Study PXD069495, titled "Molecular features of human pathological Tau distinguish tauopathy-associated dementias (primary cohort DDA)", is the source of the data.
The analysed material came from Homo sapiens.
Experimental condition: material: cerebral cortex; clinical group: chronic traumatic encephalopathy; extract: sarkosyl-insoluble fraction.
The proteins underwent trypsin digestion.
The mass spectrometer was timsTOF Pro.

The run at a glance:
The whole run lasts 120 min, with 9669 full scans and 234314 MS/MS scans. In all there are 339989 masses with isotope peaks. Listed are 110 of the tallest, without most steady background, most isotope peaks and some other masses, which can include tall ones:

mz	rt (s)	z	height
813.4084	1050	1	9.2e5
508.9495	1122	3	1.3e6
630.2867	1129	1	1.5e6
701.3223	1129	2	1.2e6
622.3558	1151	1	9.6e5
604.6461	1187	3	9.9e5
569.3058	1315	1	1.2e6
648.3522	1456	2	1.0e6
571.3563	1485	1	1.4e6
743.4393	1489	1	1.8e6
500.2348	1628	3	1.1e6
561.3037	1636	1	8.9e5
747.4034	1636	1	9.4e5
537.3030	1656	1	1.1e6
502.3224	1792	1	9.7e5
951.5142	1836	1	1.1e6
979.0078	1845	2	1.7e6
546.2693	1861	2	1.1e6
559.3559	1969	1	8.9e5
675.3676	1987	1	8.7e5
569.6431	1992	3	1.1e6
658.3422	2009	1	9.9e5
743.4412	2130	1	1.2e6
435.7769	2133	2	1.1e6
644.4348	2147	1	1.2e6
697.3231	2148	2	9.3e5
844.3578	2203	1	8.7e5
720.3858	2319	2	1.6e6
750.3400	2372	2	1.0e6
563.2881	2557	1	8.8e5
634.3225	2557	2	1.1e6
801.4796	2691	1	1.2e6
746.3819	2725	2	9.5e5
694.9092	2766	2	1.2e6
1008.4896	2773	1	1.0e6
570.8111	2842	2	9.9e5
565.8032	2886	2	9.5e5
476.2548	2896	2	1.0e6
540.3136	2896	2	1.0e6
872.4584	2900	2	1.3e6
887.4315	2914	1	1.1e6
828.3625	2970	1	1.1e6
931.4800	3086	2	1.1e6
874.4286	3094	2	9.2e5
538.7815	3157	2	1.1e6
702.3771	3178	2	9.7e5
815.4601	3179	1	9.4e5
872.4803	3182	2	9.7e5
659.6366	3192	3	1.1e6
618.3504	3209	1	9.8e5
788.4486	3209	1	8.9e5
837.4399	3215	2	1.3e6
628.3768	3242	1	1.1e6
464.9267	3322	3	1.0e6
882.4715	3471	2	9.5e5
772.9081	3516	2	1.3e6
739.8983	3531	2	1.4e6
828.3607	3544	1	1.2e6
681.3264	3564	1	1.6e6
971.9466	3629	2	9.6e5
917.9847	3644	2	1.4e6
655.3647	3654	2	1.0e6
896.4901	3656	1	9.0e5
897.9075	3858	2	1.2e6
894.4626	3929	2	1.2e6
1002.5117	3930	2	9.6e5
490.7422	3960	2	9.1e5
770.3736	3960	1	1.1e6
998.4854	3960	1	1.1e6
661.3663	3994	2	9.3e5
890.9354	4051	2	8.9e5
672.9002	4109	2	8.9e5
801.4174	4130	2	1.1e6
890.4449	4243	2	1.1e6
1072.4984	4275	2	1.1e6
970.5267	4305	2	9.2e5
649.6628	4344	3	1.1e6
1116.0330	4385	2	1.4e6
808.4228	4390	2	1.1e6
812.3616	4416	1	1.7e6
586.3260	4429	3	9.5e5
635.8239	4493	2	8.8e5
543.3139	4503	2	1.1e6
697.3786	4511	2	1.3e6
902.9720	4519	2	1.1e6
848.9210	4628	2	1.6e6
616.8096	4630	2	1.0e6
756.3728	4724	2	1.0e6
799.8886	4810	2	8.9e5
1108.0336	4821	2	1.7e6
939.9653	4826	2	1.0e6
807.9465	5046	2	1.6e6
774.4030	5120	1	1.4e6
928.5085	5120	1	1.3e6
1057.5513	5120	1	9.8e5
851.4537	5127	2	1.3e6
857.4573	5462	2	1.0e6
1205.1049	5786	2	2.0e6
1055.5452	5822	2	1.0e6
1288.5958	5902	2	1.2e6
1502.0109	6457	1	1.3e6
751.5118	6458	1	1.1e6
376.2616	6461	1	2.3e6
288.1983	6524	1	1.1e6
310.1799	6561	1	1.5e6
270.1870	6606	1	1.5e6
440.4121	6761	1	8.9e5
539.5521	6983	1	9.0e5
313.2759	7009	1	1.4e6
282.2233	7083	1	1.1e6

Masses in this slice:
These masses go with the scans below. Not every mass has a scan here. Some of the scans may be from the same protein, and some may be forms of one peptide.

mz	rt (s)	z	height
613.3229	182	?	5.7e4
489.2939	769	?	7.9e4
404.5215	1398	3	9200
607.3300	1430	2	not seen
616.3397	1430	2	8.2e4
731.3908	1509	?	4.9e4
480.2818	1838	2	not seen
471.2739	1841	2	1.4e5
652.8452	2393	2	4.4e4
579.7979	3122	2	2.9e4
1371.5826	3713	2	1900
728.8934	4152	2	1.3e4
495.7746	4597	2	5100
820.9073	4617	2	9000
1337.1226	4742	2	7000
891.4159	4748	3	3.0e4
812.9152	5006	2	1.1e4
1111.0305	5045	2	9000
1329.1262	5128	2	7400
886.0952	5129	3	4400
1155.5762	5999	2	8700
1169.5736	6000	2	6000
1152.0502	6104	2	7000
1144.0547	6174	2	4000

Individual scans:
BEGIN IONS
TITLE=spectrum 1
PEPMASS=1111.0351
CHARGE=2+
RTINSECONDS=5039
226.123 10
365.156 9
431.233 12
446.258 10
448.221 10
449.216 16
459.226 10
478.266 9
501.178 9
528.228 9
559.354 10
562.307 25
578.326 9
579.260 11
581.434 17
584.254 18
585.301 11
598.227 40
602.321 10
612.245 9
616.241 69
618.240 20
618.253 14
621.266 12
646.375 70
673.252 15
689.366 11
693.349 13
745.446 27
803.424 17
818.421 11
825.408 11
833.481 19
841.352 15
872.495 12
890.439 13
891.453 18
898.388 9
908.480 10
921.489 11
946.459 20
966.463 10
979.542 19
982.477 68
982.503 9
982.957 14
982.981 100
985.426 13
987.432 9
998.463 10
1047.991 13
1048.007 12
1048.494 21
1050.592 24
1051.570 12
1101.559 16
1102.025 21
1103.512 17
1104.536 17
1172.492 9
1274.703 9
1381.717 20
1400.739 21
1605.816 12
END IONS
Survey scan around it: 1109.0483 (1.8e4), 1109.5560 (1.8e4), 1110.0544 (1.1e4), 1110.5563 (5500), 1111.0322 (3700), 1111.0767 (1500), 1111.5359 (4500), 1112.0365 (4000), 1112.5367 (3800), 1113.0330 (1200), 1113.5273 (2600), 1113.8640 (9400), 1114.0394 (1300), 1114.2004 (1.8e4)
Peptide: GAEPSC[Propionamide]PQGSWAFSVSLGELK (firm)
Protein: TBC1 domain family member 17 (TBC1D17, Q9HA65)
Fragment matches:
- 446.258: y4
- 559.354: y5
- 646.375: y6
- 745.446: y7
- 979.542: y9
- 1050.592: y10
- 1605.816: y15
- 803.424: y15(2+)
- 890.439: y16(2+)
- 982.477: y18(2+)
- 616.241: b6
- 841.352: b8
- 898.388: b9
- 598.227: b6-H2O
- 1102.025: precursor-H2O(2+)
- 584.254: internal-PSC[Propionamide]PQ
- 982.981: y18(2+) iso1

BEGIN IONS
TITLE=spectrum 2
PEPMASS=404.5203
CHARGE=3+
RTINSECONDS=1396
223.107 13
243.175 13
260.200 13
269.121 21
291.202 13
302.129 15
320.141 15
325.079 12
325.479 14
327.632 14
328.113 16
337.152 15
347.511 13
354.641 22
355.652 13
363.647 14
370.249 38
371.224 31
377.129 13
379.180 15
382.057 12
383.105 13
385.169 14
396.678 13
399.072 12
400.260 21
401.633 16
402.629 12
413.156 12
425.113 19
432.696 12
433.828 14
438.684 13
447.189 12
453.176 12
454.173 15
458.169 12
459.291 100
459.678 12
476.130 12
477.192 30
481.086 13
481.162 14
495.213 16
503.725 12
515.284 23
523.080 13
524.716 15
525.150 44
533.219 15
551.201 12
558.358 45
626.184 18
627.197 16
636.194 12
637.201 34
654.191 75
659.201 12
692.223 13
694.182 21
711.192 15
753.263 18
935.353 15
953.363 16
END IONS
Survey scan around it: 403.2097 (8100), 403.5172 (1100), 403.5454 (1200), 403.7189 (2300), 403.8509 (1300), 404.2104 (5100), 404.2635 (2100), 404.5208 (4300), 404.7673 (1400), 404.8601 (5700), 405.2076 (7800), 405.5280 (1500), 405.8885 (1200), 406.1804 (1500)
Peptide: LKDDEVAQLK + an iron(III) ion in place of three protons (+52.911 Da) (site open) (good)
Protein: L-lactate dehydrogenase B chain (LDHB, P07195)
Fragment matches:
- 260.200: y2
- 459.291: y4
- 558.358: y5
- 525.150: b4
- 654.191: b5
- 753.263: b6
- 377.129: b6(2+)
- 533.219: b9(2+)
- 243.175: y2-NH3
- 371.224: y3-NH3
- 636.194: b5-H2O
- 524.716: b9-NH3(2+)

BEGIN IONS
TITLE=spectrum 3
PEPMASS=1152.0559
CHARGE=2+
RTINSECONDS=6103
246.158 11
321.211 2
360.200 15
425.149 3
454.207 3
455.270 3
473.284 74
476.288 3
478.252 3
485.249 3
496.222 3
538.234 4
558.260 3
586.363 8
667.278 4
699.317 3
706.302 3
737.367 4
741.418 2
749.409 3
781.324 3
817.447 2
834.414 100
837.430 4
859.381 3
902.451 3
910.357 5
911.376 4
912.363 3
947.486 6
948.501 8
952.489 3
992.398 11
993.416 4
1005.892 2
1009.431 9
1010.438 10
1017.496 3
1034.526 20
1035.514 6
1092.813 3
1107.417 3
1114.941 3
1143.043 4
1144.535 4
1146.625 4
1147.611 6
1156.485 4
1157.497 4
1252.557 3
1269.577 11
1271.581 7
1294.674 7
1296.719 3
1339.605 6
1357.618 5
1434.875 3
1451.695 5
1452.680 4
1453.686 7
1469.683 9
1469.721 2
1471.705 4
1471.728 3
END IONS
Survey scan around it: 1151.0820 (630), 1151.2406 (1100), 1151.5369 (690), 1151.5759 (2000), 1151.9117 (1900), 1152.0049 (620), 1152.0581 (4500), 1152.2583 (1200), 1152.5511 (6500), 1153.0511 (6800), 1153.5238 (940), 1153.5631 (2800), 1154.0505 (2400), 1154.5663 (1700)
Peptide: GM[Oxidation]YGIENEVFLSLPC[Trioxidation]ILNAR (good)
Protein: L-lactate dehydrogenase B chain (LDHB, P07195)
Fragment matches:
- 246.158: y2
- 360.200: y3
- 473.284: y4
- 586.363: y5
- 737.367: y6
- 834.414: y7
- 947.486: y8
- 1034.526: y9
- 1147.611: y10
- 1294.674: y11
- 425.149: b4
- 538.234: b5
- 667.278: b6
- 781.324: b7
- 910.357: b8
- 1009.431: b9
- 1156.485: b10
- 1269.577: b11
- 1469.683: b13
- 455.270: y4-H2O
- 1017.496: y9-NH3
- 992.398: b9-NH3
- 1252.557: b11-NH3
- 1339.605: b12-NH3
- 1451.695: b13-H2O
- 1452.680: b13-NH3
- 1143.043: precursor-H2O(2+)
- 1010.438: b9 iso1
- 1157.497: b10 iso1
- 1453.686: b13-NH3 iso1

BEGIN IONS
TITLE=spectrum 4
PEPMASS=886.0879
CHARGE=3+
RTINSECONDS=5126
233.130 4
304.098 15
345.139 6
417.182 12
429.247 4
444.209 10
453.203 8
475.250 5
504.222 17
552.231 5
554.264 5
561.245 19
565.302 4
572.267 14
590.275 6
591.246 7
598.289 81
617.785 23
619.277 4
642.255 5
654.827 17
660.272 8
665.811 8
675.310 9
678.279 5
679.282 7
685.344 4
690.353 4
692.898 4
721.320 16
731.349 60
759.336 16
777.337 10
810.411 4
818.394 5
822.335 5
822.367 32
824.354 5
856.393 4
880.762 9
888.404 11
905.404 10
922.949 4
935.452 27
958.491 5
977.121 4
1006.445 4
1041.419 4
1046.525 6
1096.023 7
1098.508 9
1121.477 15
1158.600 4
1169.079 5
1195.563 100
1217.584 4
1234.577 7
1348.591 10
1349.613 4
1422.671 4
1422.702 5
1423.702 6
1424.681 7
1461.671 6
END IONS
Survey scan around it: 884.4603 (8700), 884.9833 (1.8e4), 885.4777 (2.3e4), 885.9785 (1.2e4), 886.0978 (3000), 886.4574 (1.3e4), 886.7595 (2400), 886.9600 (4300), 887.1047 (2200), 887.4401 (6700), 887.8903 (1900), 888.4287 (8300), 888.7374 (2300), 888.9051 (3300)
Peptide: C[Propionamide]ELSSSVQTDINLPYLTMDSSGPK (firm)
Protein: Stress-70 protein, mitochondrial (HSPA9, P38646)
Fragment matches:
- 475.250: y5
- 590.275: y6
- 721.320: y7
- 822.367: y8
- 935.452: y9
- 1098.508: y10
- 1195.563: y11
- 598.289: y11(2+)
- 654.827: y12(2+)
- 1422.702: y13
- 304.098: b2
- 417.182: b3
- 504.222: b4
- 591.246: b5
- 678.279: b6
- 777.337: b7
- 905.404: b8
- 1006.445: b9
- 1121.477: b10
- 1234.577: b11
- 1348.591: b12
- 1461.671: b13
- 572.267: y6-H2O
- 660.272: b6-H2O
- 759.336: b7-H2O
- 345.139: internal-QTD
- 444.209: internal-VQTD
- 1423.702: y13 iso1

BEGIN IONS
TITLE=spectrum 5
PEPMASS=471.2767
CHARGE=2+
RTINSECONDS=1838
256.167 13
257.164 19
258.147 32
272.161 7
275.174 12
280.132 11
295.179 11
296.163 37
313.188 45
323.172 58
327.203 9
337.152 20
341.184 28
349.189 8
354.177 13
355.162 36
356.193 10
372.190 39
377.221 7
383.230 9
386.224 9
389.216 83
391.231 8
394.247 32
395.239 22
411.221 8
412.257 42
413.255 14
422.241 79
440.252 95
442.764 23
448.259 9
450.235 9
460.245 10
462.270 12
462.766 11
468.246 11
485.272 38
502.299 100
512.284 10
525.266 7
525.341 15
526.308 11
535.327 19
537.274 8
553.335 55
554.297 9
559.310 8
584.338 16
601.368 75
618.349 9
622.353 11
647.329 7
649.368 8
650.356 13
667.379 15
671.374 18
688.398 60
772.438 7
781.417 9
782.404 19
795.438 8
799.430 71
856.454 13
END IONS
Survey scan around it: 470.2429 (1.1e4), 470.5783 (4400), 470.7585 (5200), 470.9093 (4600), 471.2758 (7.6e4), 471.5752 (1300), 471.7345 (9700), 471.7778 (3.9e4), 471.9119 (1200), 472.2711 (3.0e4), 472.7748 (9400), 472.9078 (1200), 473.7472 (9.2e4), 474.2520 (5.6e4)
Peptide: GLT[Dehydrated]SVINQK (good)
Protein: L-lactate dehydrogenase B chain (LDHB, P07195)
Fragment matches:
- 275.174: y2
- 389.216: y3
- 502.299: y4
- 601.368: y5
- 688.398: y6
- 386.224: y7(2+)
- 442.764: y8(2+)
- 341.184: b4
- 440.252: b5
- 553.335: b6
- 667.379: b7
- 795.438: b8
- 258.147: y2-NH3
- 372.190: y3-NH3
- 485.272: y4-NH3
- 584.338: y5-NH3
- 671.374: y6-NH3
- 377.221: y7-H2O(2+)
- 323.172: b4-H2O
- 422.241: b5-H2O
- 535.327: b6-H2O
- 649.368: b7-H2O
- 650.356: b7-NH3
- 313.188: a4
- 412.257: a5
- 525.341: a6
- 462.270: precursor-H2O(2+)
- 462.766: precursor-NH3(2+)
- 327.203: internal-VIN
- 356.193: internal-INQ
- 383.230: internal-LT[Dehydrated]SV

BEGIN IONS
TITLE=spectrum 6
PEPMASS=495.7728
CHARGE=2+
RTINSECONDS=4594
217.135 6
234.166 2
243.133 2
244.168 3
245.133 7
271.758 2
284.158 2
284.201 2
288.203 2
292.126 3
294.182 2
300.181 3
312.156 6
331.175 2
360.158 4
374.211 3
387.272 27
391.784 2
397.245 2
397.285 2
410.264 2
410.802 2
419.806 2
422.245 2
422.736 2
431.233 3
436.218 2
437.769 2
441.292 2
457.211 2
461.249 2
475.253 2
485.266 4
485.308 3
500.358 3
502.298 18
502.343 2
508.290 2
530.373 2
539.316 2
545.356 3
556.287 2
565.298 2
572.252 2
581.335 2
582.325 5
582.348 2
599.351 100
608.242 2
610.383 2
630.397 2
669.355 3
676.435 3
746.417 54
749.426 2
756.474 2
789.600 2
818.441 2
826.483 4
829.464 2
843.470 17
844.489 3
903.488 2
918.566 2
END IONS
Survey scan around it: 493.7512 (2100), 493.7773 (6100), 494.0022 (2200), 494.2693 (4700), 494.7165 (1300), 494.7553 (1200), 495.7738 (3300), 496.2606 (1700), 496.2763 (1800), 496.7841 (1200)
Peptide: FPFPDVLR (firm)
Protein: TBC1 domain family member 17 (TBC1D17, Q9HA65)
Fragment matches:
- 288.203: y2
- 387.272: y3
- 502.298: y4
- 599.351: y5
- 300.181: y5(2+)
- 746.417: y6
- 843.470: y7
- 422.245: y7(2+)
- 245.133: b2
- 485.266: y4-NH3
- 581.335: y5-H2O
- 582.325: y5-NH3
- 217.135: a2
- 312.156: internal-PDV
- 360.158: internal-FPD
- 457.211: internal-PFPD

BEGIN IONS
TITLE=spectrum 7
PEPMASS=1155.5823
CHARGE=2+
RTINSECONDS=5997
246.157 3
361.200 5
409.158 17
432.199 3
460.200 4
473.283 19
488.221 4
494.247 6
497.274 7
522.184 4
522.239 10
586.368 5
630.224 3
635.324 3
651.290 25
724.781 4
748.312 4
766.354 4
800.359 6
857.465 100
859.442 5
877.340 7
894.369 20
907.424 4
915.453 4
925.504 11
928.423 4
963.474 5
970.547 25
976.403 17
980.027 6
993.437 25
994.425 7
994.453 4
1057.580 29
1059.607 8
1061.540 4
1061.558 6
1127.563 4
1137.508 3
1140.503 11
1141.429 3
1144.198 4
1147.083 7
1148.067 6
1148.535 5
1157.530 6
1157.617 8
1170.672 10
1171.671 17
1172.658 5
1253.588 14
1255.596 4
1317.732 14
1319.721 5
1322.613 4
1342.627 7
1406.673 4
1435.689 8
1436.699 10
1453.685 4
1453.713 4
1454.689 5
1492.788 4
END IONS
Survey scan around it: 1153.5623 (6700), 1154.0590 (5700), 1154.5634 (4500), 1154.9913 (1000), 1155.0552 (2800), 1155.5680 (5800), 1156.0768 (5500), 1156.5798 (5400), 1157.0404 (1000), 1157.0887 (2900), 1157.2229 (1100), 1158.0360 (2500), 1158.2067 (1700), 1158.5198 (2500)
Against scan 3, this peptide measures about 7.05 Da heavier. Shared peaks include that scan's y2, y4 and y5.
Peptide: GMYGIENEVFLSLPC[Propionamide]ILNAR (firm)
Protein: L-lactate dehydrogenase B chain (LDHB, P07195)
Fragment matches:
- 246.157: y2
- 473.283: y4
- 586.368: y5
- 857.465: y7
- 970.547: y8
- 1057.580: y9
- 1170.672: y10
- 1317.732: y11
- 980.027: y17(2+)
- 1061.558: y18(2+)
- 409.158: b4
- 522.239: b5
- 651.290: b6
- 894.369: b8
- 993.437: b9
- 1140.503: b10
- 1253.588: b11
- 1453.713: b13
- 877.340: b8-NH3
- 976.403: b9-NH3
- 1322.613: b12-H2O
- 1435.689: b13-H2O
- 1436.699: b13-NH3
- 494.247: a5
- 1147.083: precursor-NH3(2+)

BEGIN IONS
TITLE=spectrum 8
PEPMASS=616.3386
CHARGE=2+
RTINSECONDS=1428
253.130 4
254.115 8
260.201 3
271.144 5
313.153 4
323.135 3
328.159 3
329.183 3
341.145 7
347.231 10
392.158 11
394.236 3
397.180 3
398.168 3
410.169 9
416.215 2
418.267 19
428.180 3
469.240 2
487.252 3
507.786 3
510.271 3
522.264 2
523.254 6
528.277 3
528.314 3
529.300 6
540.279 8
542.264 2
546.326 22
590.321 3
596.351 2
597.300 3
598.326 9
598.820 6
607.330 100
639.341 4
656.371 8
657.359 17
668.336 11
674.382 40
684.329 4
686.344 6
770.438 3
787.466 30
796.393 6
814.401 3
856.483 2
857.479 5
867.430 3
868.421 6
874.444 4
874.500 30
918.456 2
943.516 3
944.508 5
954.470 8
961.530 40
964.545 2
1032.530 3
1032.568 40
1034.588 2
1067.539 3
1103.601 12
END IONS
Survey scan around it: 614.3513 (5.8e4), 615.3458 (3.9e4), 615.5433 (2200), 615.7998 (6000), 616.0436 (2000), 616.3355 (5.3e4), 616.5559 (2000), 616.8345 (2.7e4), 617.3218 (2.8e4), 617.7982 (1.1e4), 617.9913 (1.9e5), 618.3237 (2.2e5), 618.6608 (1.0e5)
Peptide: QAASSLQQASLK (firm)
Protein: Stress-70 protein, mitochondrial (HSPA9, P38646)
Fragment matches:
- 260.201: y2
- 347.231: y3
- 418.267: y4
- 546.326: y5
- 674.382: y6
- 787.466: y7
- 394.236: y7(2+)
- 874.500: y8
- 961.530: y9
- 1032.568: y10
- 1103.601: y11
- 271.144: b3
- 686.344: b7
- 814.401: b8
- 528.314: y5-H2O
- 529.300: y5-NH3
- 656.371: y6-H2O
- 657.359: y6-NH3
- 329.183: y6-NH3(2+)
- 770.438: y7-NH3
- 856.483: y8-H2O
- 857.479: y8-NH3
- 943.516: y9-H2O
- 944.508: y9-NH3
- 507.786: y10-H2O(2+)
- 253.130: b3-H2O
- 254.115: b3-NH3
- 341.145: b4-NH3
- 428.180: b5-NH3
- 540.279: b6-H2O
- 668.336: b7-H2O
- 796.393: b8-H2O
- 867.430: b9-H2O
- 868.421: b9-NH3
- 954.470: b10-H2O
- 1067.539: b11-H2O
- 607.330: precursor-H2O(2+)
- 328.159: internal-QQA
- 416.215: internal-SSLQ

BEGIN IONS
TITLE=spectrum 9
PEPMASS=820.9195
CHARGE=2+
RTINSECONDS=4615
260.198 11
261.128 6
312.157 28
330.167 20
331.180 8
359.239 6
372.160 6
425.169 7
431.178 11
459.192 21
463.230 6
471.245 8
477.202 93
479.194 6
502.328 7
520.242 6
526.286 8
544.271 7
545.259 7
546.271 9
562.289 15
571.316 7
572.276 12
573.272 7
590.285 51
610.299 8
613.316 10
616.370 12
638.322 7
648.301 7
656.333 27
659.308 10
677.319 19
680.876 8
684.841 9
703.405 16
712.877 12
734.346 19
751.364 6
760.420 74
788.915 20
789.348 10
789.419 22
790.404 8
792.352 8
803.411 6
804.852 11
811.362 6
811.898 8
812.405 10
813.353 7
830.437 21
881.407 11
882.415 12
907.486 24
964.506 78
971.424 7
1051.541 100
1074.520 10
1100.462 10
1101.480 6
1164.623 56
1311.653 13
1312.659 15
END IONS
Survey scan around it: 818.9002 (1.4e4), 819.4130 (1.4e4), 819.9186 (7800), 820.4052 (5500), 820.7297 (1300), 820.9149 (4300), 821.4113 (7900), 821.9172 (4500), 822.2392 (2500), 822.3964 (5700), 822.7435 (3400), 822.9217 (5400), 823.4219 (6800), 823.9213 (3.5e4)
Peptide: DTLM[Oxidation]LSGFGSNEILK (firm)
Protein: TBC1 domain family member 17 (TBC1D17, Q9HA65)
Fragment matches:
- 260.198: y2
- 502.328: y4
- 616.370: y5
- 703.405: y6
- 760.420: y7
- 907.486: y8
- 964.506: y9
- 1051.541: y10
- 1164.623: y11
- 1311.653: y12
- 656.333: y12(2+)
- 712.877: y13(2+)
- 330.167: b3
- 477.202: b4
- 590.285: b5
- 677.319: b6
- 734.346: b7
- 881.407: b8
- 680.876: y13-CH4SO(2+)
- 312.157: b3-H2O
- 459.192: b4-H2O
- 526.286: b5-CH4SO
- 572.276: b5-H2O
- 613.316: b6-CH4SO
- 659.308: b6-H2O
- 562.289: a5
- 788.915: precursor-CH4SO(2+)
- 811.898: precursor-H2O(2+)
- 812.405: precursor-NH3(2+)
- 261.128: internal-LM[Oxidation]
- 789.419: precursor-CH4SO(2+) iso1
- 882.415: b8 iso1
- 1312.659: y12 iso1

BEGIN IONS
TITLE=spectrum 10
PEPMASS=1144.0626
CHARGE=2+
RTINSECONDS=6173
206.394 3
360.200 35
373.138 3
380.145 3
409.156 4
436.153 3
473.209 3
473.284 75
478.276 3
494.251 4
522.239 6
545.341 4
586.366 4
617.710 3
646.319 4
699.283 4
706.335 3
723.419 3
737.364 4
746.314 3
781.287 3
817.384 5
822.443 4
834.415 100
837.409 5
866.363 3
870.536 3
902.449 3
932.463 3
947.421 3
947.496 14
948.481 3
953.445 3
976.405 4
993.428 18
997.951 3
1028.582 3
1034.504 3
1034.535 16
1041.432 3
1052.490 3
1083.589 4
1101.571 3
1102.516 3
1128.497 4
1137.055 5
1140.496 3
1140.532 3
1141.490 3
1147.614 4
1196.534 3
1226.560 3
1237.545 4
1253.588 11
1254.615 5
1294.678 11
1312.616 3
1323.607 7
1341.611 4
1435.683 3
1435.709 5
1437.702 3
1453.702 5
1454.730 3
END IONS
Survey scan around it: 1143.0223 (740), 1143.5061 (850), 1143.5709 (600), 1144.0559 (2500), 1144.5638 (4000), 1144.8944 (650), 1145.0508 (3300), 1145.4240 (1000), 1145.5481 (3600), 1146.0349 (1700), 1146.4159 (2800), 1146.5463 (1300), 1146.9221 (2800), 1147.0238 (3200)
Relative to scan 3, this peptide measures about 15.99 Da lighter. Shared peaks include that scan's y4, y5, y6, y7, y8, y9, y10 and y11. Shifted by that mass: scan 3's b4 to 409.156, b5 to 522.239, b9 to 993.428, b10 to 1140.496, b11 to 1253.588.
Peptide: GMYGIENEVFLSLPC[Trioxidation]ILNAR (good)
Protein: L-lactate dehydrogenase B chain (LDHB, P07195)
Fragment matches:
- 360.200: y3
- 473.284: y4
- 586.366: y5
- 737.364: y6
- 834.415: y7
- 947.496: y8
- 1034.535: y9
- 1147.614: y10
- 1294.678: y11
- 409.156: b4
- 522.239: b5
- 993.428: b9
- 1140.496: b10
- 1253.588: b11
- 1453.702: b13
- 817.384: y7-NH3
- 976.405: b9-NH3
- 1323.607: b12-NH3
- 1435.683: b13-H2O
- 373.138: internal-ENE
- 1141.490: b10 iso1

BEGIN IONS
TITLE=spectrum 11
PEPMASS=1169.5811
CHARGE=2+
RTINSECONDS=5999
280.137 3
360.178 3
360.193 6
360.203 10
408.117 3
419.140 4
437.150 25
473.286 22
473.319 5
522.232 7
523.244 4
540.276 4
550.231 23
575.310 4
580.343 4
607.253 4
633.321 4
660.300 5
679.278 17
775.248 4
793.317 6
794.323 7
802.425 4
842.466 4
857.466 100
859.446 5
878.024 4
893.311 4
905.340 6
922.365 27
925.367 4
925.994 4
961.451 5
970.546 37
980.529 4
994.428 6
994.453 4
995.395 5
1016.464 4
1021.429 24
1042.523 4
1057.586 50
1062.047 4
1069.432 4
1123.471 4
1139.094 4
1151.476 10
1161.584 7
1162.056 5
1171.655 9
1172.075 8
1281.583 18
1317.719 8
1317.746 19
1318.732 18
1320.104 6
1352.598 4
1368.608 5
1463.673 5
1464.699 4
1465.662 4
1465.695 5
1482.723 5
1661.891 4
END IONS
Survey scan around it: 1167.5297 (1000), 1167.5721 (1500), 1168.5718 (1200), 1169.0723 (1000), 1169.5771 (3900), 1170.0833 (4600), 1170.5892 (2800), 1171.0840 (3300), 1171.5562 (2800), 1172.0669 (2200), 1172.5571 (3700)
Compared with scan 7, this peptide measures about 28.00 Da heavier. Recurring here: scan 7's y4, y7, y8, y9 and y11. Shifted by that mass: that scan's b4 to 437.150, b5 to 550.231, b6 to 679.278, b8 to 922.365, b9 to 1021.429.
Peptide: [Formyl]-GMYGIENEVFLSLPC[Propionamide]ILNAR (good)
Protein: L-lactate dehydrogenase B chain (LDHB, P07195)
Fragment matches:
- 360.203: y3
- 473.286: y4
- 857.466: y7
- 970.546: y8
- 1057.586: y9
- 1317.746: y11
- 437.150: b4
- 550.231: b5
- 679.278: b6
- 793.317: b7
- 922.365: b8
- 1021.429: b9
- 1281.583: b11
- 1368.608: b12
- 419.140: b4-H2O
- 905.340: b8-NH3
- 1151.476: b10-NH3
- 1463.673: b13-H2O
- 1464.699: b13-NH3
- 1465.695: b13-NH3 iso1

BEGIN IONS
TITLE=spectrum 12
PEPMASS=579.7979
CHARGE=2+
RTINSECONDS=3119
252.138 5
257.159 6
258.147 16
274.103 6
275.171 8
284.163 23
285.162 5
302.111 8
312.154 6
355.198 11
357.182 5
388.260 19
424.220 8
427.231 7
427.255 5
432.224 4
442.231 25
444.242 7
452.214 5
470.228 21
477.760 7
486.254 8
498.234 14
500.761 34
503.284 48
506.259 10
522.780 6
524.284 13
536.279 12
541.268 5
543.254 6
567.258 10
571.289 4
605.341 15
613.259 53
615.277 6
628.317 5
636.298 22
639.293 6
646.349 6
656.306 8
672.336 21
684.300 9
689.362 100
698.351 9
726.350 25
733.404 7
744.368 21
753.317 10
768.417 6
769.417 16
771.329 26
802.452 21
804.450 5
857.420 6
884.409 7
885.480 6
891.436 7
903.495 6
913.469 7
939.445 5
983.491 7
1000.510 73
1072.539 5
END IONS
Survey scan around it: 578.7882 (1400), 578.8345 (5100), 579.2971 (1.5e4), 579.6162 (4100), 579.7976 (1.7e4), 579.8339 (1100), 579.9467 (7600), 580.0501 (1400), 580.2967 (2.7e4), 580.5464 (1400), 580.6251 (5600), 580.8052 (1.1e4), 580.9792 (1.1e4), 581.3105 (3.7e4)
Peptide: SADT[Dehydrated]LWDIQK (fair); alternatively SAD[Dehydrated]TLWDIQK (speculative)
Positional isomers that this scan does not fully resolve.
Protein: L-lactate dehydrogenase B chain (LDHB, P07195)
Fragment matches under the best match:
- 275.171: y2
- 388.260: y3
- 503.284: y4
- 689.362: y5
- 802.452: y6
- 885.480: y7
- 1000.510: y8
- 500.761: y8(2+)
- 536.279: y9(2+)
- 274.103: b3
- 470.228: b5
- 656.306: b6
- 771.329: b7
- 884.409: b8
- 258.147: y2-NH3
- 486.254: y4-NH3
- 672.336: y5-NH3
- 983.491: y8-NH3
- 452.214: b5-H2O
- 753.317: b7-H2O
- 442.231: a5
- 571.289: precursor-NH3(2+)
- 312.154: internal-DT[Dehydrated]L
- 498.234: internal-DT[Dehydrated]LW
- 543.254: internal-WDIQ

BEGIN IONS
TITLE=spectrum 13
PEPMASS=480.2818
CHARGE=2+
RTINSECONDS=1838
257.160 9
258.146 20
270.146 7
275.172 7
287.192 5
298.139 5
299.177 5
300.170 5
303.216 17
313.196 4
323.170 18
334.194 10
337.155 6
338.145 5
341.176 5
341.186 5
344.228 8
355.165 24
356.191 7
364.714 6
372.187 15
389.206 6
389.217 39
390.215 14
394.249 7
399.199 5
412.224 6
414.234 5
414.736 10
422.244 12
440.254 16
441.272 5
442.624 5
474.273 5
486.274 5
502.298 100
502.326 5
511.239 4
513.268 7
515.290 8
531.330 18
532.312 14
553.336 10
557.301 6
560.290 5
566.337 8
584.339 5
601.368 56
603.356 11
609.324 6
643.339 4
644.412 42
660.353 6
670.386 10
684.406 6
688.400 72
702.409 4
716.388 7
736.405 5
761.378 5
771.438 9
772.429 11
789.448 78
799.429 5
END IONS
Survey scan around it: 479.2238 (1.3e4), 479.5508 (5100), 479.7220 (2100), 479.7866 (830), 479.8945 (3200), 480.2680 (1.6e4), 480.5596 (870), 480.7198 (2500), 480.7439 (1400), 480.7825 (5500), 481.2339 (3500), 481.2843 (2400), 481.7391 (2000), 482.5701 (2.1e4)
Relative to scan 5, this peptide measures about 18.01 Da heavier. The peaks in common include that scan's y2, y3, y4, y5 and y6.
Peptide: GLTSVINQK (firm)
Protein: L-lactate dehydrogenase B chain (LDHB, P07195)
Fragment matches:
- 275.172: y2
- 389.217: y3
- 502.298: y4
- 601.368: y5
- 688.400: y6
- 789.448: y7
- 257.160: y2-H2O
- 258.146: y2-NH3
- 372.187: y3-NH3
- 584.339: y5-NH3
- 670.386: y6-H2O
- 771.438: y7-H2O
- 341.186: b4-H2O
- 440.254: b5-H2O
- 553.336: b6-H2O
- 356.191: internal-INQ
- 414.234: internal-SVIN

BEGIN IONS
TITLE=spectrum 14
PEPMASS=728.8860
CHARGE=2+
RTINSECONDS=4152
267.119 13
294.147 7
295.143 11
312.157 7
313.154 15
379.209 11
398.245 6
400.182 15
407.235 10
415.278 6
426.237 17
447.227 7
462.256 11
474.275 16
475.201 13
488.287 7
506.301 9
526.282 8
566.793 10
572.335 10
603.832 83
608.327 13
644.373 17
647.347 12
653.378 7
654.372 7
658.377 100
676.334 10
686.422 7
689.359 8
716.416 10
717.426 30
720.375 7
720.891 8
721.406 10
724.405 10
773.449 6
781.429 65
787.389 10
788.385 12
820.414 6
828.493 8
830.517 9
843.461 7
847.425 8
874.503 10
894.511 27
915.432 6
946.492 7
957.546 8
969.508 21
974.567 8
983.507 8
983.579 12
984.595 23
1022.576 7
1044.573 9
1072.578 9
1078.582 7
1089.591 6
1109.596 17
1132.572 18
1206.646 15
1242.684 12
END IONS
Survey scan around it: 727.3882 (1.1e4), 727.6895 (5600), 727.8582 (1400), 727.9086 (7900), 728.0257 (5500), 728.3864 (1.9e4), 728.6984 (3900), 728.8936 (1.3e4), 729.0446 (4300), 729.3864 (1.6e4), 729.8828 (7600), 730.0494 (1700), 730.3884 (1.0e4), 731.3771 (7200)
Peptide: YSPSQIGAFVLM[Oxidation]K (firm)
Protein: Stress-70 protein, mitochondrial (HSPA9, P38646)
Fragment matches:
- 294.147: y2
- 407.235: y3
- 506.301: y4
- 653.378: y5
- 724.405: y6
- 781.429: y7
- 894.511: y8
- 1022.576: y9
- 1109.596: y10
- 1206.646: y11
- 603.832: y11(2+)
- 647.347: y12(2+)
- 676.334: b6
- 488.287: y4-H2O
- 717.426: y7-CH4SO
- 830.517: y8-CH4SO
- 720.375: precursor-NH3(2+)
- 400.182: internal-SPSQ
- 426.237: internal-PSQI

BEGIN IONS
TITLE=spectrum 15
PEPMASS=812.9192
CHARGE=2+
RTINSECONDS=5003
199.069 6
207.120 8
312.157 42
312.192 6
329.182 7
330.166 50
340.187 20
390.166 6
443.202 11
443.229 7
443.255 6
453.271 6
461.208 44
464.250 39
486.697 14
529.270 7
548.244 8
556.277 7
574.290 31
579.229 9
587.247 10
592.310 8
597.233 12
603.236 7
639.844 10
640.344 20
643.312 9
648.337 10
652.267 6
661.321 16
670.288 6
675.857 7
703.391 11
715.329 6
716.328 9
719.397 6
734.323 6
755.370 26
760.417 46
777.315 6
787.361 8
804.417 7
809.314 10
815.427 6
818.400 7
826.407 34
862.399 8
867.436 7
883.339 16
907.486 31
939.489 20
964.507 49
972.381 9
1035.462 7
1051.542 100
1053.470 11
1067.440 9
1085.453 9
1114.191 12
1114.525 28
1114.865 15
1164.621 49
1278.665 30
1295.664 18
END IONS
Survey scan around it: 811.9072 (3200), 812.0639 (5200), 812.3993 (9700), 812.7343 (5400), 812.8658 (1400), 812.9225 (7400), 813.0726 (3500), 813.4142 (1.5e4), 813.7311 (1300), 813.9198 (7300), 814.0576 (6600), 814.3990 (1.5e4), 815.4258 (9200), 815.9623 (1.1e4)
Compared with scan 9, this peptide measures about 16.00 Da lighter. Shared peaks include that scan's b3, y6, y7, y8, y9, y10 and y11. Shifted by that mass, divided by the ion's charge: that scan's b4 to 461.208, b5 to 574.290, b6 to 661.321, y12 to 1295.664, y12(2+) to 648.337.
Peptide: DTLMLSGFGSNEILK (firm)
Protein: TBC1 domain family member 17 (TBC1D17, Q9HA65)
Fragment matches:
- 703.391: y6
- 760.417: y7
- 907.486: y8
- 964.507: y9
- 1051.542: y10
- 1164.621: y11
- 1295.664: y12
- 648.337: y12(2+)
- 330.166: b3
- 461.208: b4
- 574.290: b5
- 661.321: b6
- 199.069: b2-H2O
- 312.157: b3-H2O
- 556.277: b5-H2O
- 643.312: b6-H2O

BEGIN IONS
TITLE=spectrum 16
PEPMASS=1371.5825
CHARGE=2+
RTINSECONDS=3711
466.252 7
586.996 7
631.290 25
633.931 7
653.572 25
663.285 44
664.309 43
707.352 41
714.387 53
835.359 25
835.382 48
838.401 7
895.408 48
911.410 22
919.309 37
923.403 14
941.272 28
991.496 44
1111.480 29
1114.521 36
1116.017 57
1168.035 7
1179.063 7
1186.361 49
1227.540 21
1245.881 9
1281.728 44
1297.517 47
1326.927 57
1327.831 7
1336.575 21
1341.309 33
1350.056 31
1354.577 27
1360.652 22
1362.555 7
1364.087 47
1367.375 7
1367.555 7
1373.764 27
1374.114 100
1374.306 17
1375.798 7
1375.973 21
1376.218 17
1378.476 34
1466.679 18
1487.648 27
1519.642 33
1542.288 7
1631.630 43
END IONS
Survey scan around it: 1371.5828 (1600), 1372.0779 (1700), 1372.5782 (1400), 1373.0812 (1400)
Peptide: SAYGFHTASSC[Propionamide]FWDTTSDGTC[Propionamide]TVR (tentative)
Protein: Dynein light chain Tctex-type 3 (DYNLT3, P51808), if the peptide is right
Fragment matches:
- 707.352: y6
- 663.285: b6
- 835.382: b8
- 1631.630: b14
- 1362.555: precursor-H2O(2+)

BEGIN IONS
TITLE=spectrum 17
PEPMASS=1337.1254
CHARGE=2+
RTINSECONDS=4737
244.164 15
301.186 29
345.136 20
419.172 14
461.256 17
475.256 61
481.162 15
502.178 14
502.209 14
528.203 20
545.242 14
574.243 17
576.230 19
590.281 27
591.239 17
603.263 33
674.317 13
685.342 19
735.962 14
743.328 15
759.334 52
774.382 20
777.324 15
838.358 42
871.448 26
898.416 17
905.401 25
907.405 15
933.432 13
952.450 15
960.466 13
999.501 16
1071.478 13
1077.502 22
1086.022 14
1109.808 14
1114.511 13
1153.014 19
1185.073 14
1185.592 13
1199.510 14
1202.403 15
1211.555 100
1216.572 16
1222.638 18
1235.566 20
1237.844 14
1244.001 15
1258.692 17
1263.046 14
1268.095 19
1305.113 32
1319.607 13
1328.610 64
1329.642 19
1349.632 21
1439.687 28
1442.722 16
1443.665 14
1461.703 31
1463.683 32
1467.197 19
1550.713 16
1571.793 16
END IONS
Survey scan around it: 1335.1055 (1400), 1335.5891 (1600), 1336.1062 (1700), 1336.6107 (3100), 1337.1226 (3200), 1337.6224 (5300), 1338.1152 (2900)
Peptide: C[Propionamide]ELSSSVQTDINLPYLTM[Oxidation]DSSGPK selected as M+1 (tentative); alternatively C[Propionamide]ELSSSVQTDIN[Deamidated]LPYLTM[Oxidation]DSSGPK (tentative)
Deamidation and a 13C precursor both add about 1 Da.
Protein: Stress-70 protein, mitochondrial (HSPA9, P38646)
Fragment matches under the best match:
- 244.164: y2
- 301.186: y3
- 475.256: y5
- 590.281: y6
- 838.358: y8
- 1114.511: y10
- 1211.555: y11
- 1185.073: y22(2+)
- 591.239: b5
- 905.401: b8
- 1461.703: b13
- 933.432: y9-H2O
- 759.334: b7-H2O
- 1216.572: b11-H2O
- 1443.665: b13-H2O

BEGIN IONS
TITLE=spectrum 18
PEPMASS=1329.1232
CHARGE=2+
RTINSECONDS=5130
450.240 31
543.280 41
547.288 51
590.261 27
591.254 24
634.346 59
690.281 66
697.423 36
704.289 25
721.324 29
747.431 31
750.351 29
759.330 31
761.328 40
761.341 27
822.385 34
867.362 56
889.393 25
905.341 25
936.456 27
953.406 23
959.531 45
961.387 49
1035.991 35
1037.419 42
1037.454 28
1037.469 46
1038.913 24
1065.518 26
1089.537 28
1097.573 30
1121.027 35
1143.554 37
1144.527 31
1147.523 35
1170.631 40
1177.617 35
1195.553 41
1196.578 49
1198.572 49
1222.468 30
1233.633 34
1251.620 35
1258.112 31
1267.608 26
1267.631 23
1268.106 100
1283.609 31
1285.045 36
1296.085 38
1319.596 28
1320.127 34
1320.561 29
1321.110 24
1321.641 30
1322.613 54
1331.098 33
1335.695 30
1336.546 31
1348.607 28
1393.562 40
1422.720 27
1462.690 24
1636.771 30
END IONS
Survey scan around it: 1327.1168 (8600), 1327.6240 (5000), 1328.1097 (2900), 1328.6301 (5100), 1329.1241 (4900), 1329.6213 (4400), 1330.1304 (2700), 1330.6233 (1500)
Peptide: none found

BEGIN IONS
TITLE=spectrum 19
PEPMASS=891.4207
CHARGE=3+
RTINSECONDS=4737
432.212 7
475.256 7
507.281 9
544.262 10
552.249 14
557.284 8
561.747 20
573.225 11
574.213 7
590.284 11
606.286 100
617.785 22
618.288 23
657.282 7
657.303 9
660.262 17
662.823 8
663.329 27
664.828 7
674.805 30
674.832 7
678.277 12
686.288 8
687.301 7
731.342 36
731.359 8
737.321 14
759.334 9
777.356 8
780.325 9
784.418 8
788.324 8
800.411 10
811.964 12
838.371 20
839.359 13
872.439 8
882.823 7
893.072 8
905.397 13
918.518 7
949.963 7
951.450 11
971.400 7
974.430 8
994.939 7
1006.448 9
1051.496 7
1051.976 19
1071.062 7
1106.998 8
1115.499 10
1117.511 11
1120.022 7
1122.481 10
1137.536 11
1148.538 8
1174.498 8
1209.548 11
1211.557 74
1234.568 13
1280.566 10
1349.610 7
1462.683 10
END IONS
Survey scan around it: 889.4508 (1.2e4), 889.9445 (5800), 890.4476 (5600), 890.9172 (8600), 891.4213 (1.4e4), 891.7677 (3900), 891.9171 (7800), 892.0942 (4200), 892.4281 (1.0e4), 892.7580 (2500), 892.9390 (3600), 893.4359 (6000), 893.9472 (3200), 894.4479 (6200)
Compared with scan 4, the neutral mass is about 16.00 Da heavier. Recurring here: scan 4's b6, b8, b9, b11, y5 and y6. Moved by the same mass, divided by the ion's charge: that scan's y7 to 737.321, y8 to 838.371, y9 to 951.450, y11 to 1211.557, y11(2+) to 606.286.
Peptide: C[Propionamide]ELSSSVQTDINLPYLTM[Oxidation]DSSGPK (firm)
Protein: Stress-70 protein, mitochondrial (HSPA9, P38646)
Fragment matches:
- 475.256: y5
- 590.284: y6
- 737.321: y7
- 838.371: y8
- 951.450: y9
- 1211.557: y11
- 606.286: y11(2+)
- 662.823: y12(2+)
- 678.277: b6
- 777.356: b7
- 905.397: b8
- 1006.448: b9
- 1234.568: b11
- 1120.022: y21-NH3(2+)
- 573.225: b5-H2O
- 660.262: b6-H2O
- 759.334: b7-H2O

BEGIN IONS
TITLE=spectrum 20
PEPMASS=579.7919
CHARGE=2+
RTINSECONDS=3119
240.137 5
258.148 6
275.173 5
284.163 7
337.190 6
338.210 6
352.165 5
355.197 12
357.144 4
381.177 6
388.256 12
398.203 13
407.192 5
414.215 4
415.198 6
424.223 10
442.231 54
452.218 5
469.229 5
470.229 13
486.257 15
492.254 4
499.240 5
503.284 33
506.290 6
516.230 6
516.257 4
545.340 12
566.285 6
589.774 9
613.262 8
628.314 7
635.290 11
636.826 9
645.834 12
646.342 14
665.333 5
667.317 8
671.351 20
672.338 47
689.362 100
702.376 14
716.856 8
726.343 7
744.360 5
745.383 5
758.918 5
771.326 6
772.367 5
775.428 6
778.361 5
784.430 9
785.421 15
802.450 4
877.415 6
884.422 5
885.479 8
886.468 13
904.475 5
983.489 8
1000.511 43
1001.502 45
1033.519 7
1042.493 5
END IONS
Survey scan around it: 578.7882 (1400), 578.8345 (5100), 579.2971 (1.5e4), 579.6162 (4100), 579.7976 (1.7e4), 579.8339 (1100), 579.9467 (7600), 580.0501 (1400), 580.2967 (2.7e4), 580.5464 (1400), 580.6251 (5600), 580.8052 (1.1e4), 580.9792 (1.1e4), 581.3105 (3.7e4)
Peptide: SADT[Dehydrated]LWDIQK (fair); alternatively SAD[Dehydrated]TLWDIQK (speculative)
Positional isomers that this scan does not fully resolve.
Protein: L-lactate dehydrogenase B chain (LDHB, P07195)
Fragment matches under the best match:
- 275.173: y2
- 388.256: y3
- 503.284: y4
- 689.362: y5
- 802.450: y6
- 885.479: y7
- 1000.511: y8
- 357.144: b4
- 470.229: b5
- 771.326: b7
- 884.422: b8
- 258.148: y2-NH3
- 486.257: y4-NH3
- 671.351: y5-H2O
- 672.338: y5-NH3
- 784.430: y6-H2O
- 785.421: y6-NH3
- 983.489: y8-NH3
- 492.254: y8-NH3(2+)
- 452.218: b5-H2O
- 442.231: a5
- 415.198: internal-LWD

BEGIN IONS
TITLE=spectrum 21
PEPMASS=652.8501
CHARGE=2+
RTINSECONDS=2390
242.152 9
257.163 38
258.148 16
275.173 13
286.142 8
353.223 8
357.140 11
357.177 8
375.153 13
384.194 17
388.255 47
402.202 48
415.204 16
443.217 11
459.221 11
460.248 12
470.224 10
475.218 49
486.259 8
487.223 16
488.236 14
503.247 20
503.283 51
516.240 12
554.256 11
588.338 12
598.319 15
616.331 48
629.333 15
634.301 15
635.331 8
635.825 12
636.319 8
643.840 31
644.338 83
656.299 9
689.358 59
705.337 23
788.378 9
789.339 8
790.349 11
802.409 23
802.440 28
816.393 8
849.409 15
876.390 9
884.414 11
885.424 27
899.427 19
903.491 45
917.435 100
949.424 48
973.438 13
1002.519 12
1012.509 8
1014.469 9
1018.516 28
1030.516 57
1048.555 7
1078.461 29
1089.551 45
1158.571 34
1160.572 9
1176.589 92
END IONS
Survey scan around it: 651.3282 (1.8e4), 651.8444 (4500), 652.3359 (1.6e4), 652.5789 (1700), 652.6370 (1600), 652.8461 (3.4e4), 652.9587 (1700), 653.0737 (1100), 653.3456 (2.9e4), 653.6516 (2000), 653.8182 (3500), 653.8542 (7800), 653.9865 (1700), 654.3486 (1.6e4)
Peptide: KSADTLWDIQK (firm)
Protein: L-lactate dehydrogenase B chain (LDHB, P07195)
Fragment matches:
- 275.173: y2
- 388.255: y3
- 503.283: y4
- 689.358: y5
- 802.440: y6
- 903.491: y7
- 1018.516: y8
- 1089.551: y9
- 1176.589: y10
- 402.202: b4
- 503.247: b5
- 616.331: b6
- 802.409: b7
- 917.435: b8
- 459.221: b8(2+)
- 1030.516: b9
- 1158.571: b10
- 258.148: y2-NH3
- 486.259: y4-NH3
- 384.194: b4-H2O
- 598.319: b6-H2O
- 899.427: b8-H2O
- 1012.509: b9-H2O
- 588.338: a6
- 1002.519: a9
- 643.840: precursor-H2O(2+)
- 644.338: precursor-NH3(2+)
- 357.177: internal-DIQ
- 375.153: internal-SADT

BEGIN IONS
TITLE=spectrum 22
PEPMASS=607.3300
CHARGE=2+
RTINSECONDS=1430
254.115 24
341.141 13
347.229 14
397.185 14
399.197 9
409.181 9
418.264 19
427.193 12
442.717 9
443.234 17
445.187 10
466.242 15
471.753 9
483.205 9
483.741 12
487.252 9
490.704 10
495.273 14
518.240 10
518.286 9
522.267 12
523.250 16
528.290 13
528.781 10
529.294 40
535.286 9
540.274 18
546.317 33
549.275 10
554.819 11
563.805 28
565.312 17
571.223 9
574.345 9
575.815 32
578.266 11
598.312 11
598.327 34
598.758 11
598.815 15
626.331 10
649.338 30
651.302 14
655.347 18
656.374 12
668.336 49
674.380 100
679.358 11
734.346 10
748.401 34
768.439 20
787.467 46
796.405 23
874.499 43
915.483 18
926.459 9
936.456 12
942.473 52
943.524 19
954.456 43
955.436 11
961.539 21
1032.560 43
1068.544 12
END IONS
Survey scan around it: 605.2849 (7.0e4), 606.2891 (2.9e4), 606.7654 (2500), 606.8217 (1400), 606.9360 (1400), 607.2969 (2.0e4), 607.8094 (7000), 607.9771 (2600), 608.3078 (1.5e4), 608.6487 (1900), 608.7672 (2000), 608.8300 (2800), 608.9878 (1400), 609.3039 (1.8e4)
Peptide: none found

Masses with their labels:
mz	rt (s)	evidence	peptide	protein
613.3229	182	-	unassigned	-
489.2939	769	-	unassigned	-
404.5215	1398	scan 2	LKDDEVAQLK + an iron(III) ion in place of three protons (+52.911 Da) (site open)	LDHB
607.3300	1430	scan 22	unassigned	-
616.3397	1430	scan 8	QAASSLQQASLK	HSPA9
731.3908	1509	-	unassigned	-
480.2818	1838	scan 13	GLTSVINQK	LDHB
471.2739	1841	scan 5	GLT[Dehydrated]SVINQK	LDHB
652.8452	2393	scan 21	KSADTLWDIQK	LDHB
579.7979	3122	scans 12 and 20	SADT[Dehydrated]LWDIQK (site uncertain)	LDHB
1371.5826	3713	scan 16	SAYGFHTASSC[Propionamide]FWDTTSDGTC[Propionamide]TVR (uncertain)	DYNLT3, if the peptide is right
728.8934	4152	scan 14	YSPSQIGAFVLM[Oxidation]K	HSPA9
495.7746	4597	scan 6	FPFPDVLR	TBC1D17
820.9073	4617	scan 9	DTLM[Oxidation]LSGFGSNEILK	TBC1D17
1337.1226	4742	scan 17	C[Propionamide]ELSSSVQTDINLPYLTM[Oxidation]DSSGPK selected as M+1 (uncertain)	HSPA9
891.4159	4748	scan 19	C[Propionamide]ELSSSVQTDINLPYLTM[Oxidation]DSSGPK	HSPA9
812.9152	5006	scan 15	DTLMLSGFGSNEILK	TBC1D17
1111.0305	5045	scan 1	GAEPSC[Propionamide]PQGSWAFSVSLGELK	TBC1D17
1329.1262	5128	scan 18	unassigned	-
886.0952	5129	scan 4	C[Propionamide]ELSSSVQTDINLPYLTMDSSGPK	HSPA9
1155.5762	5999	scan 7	GMYGIENEVFLSLPC[Propionamide]ILNAR	LDHB
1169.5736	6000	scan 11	[Formyl]-GMYGIENEVFLSLPC[Propionamide]ILNAR	LDHB
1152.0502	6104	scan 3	GM[Oxidation]YGIENEVFLSLPC[Trioxidation]ILNAR	LDHB
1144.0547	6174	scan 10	GMYGIENEVFLSLPC[Trioxidation]ILNAR	LDHB

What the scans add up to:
- Scans 1, 6, 9 and 15: 3 peptides of TBC1 domain family member 17 (TBC1D17, Q9HA65). These scans cover residues 107-127, 504-511 and 539-553 of its 648 residues.
- Scans 2, 3, 5, 7, 10, 11, 12, 13, 20 and 21: 5 peptides of L-lactate dehydrogenase B chain (LDHB, P07195). These scans cover residues 280-329 of its 334 residues.
- Scans 4, 8, 14, 17 and 19: 3 peptides of Stress-70 protein, mitochondrial (HSPA9, P38646). These scans cover residues 161-173, 317-340 and 635-646 of its 679 residues.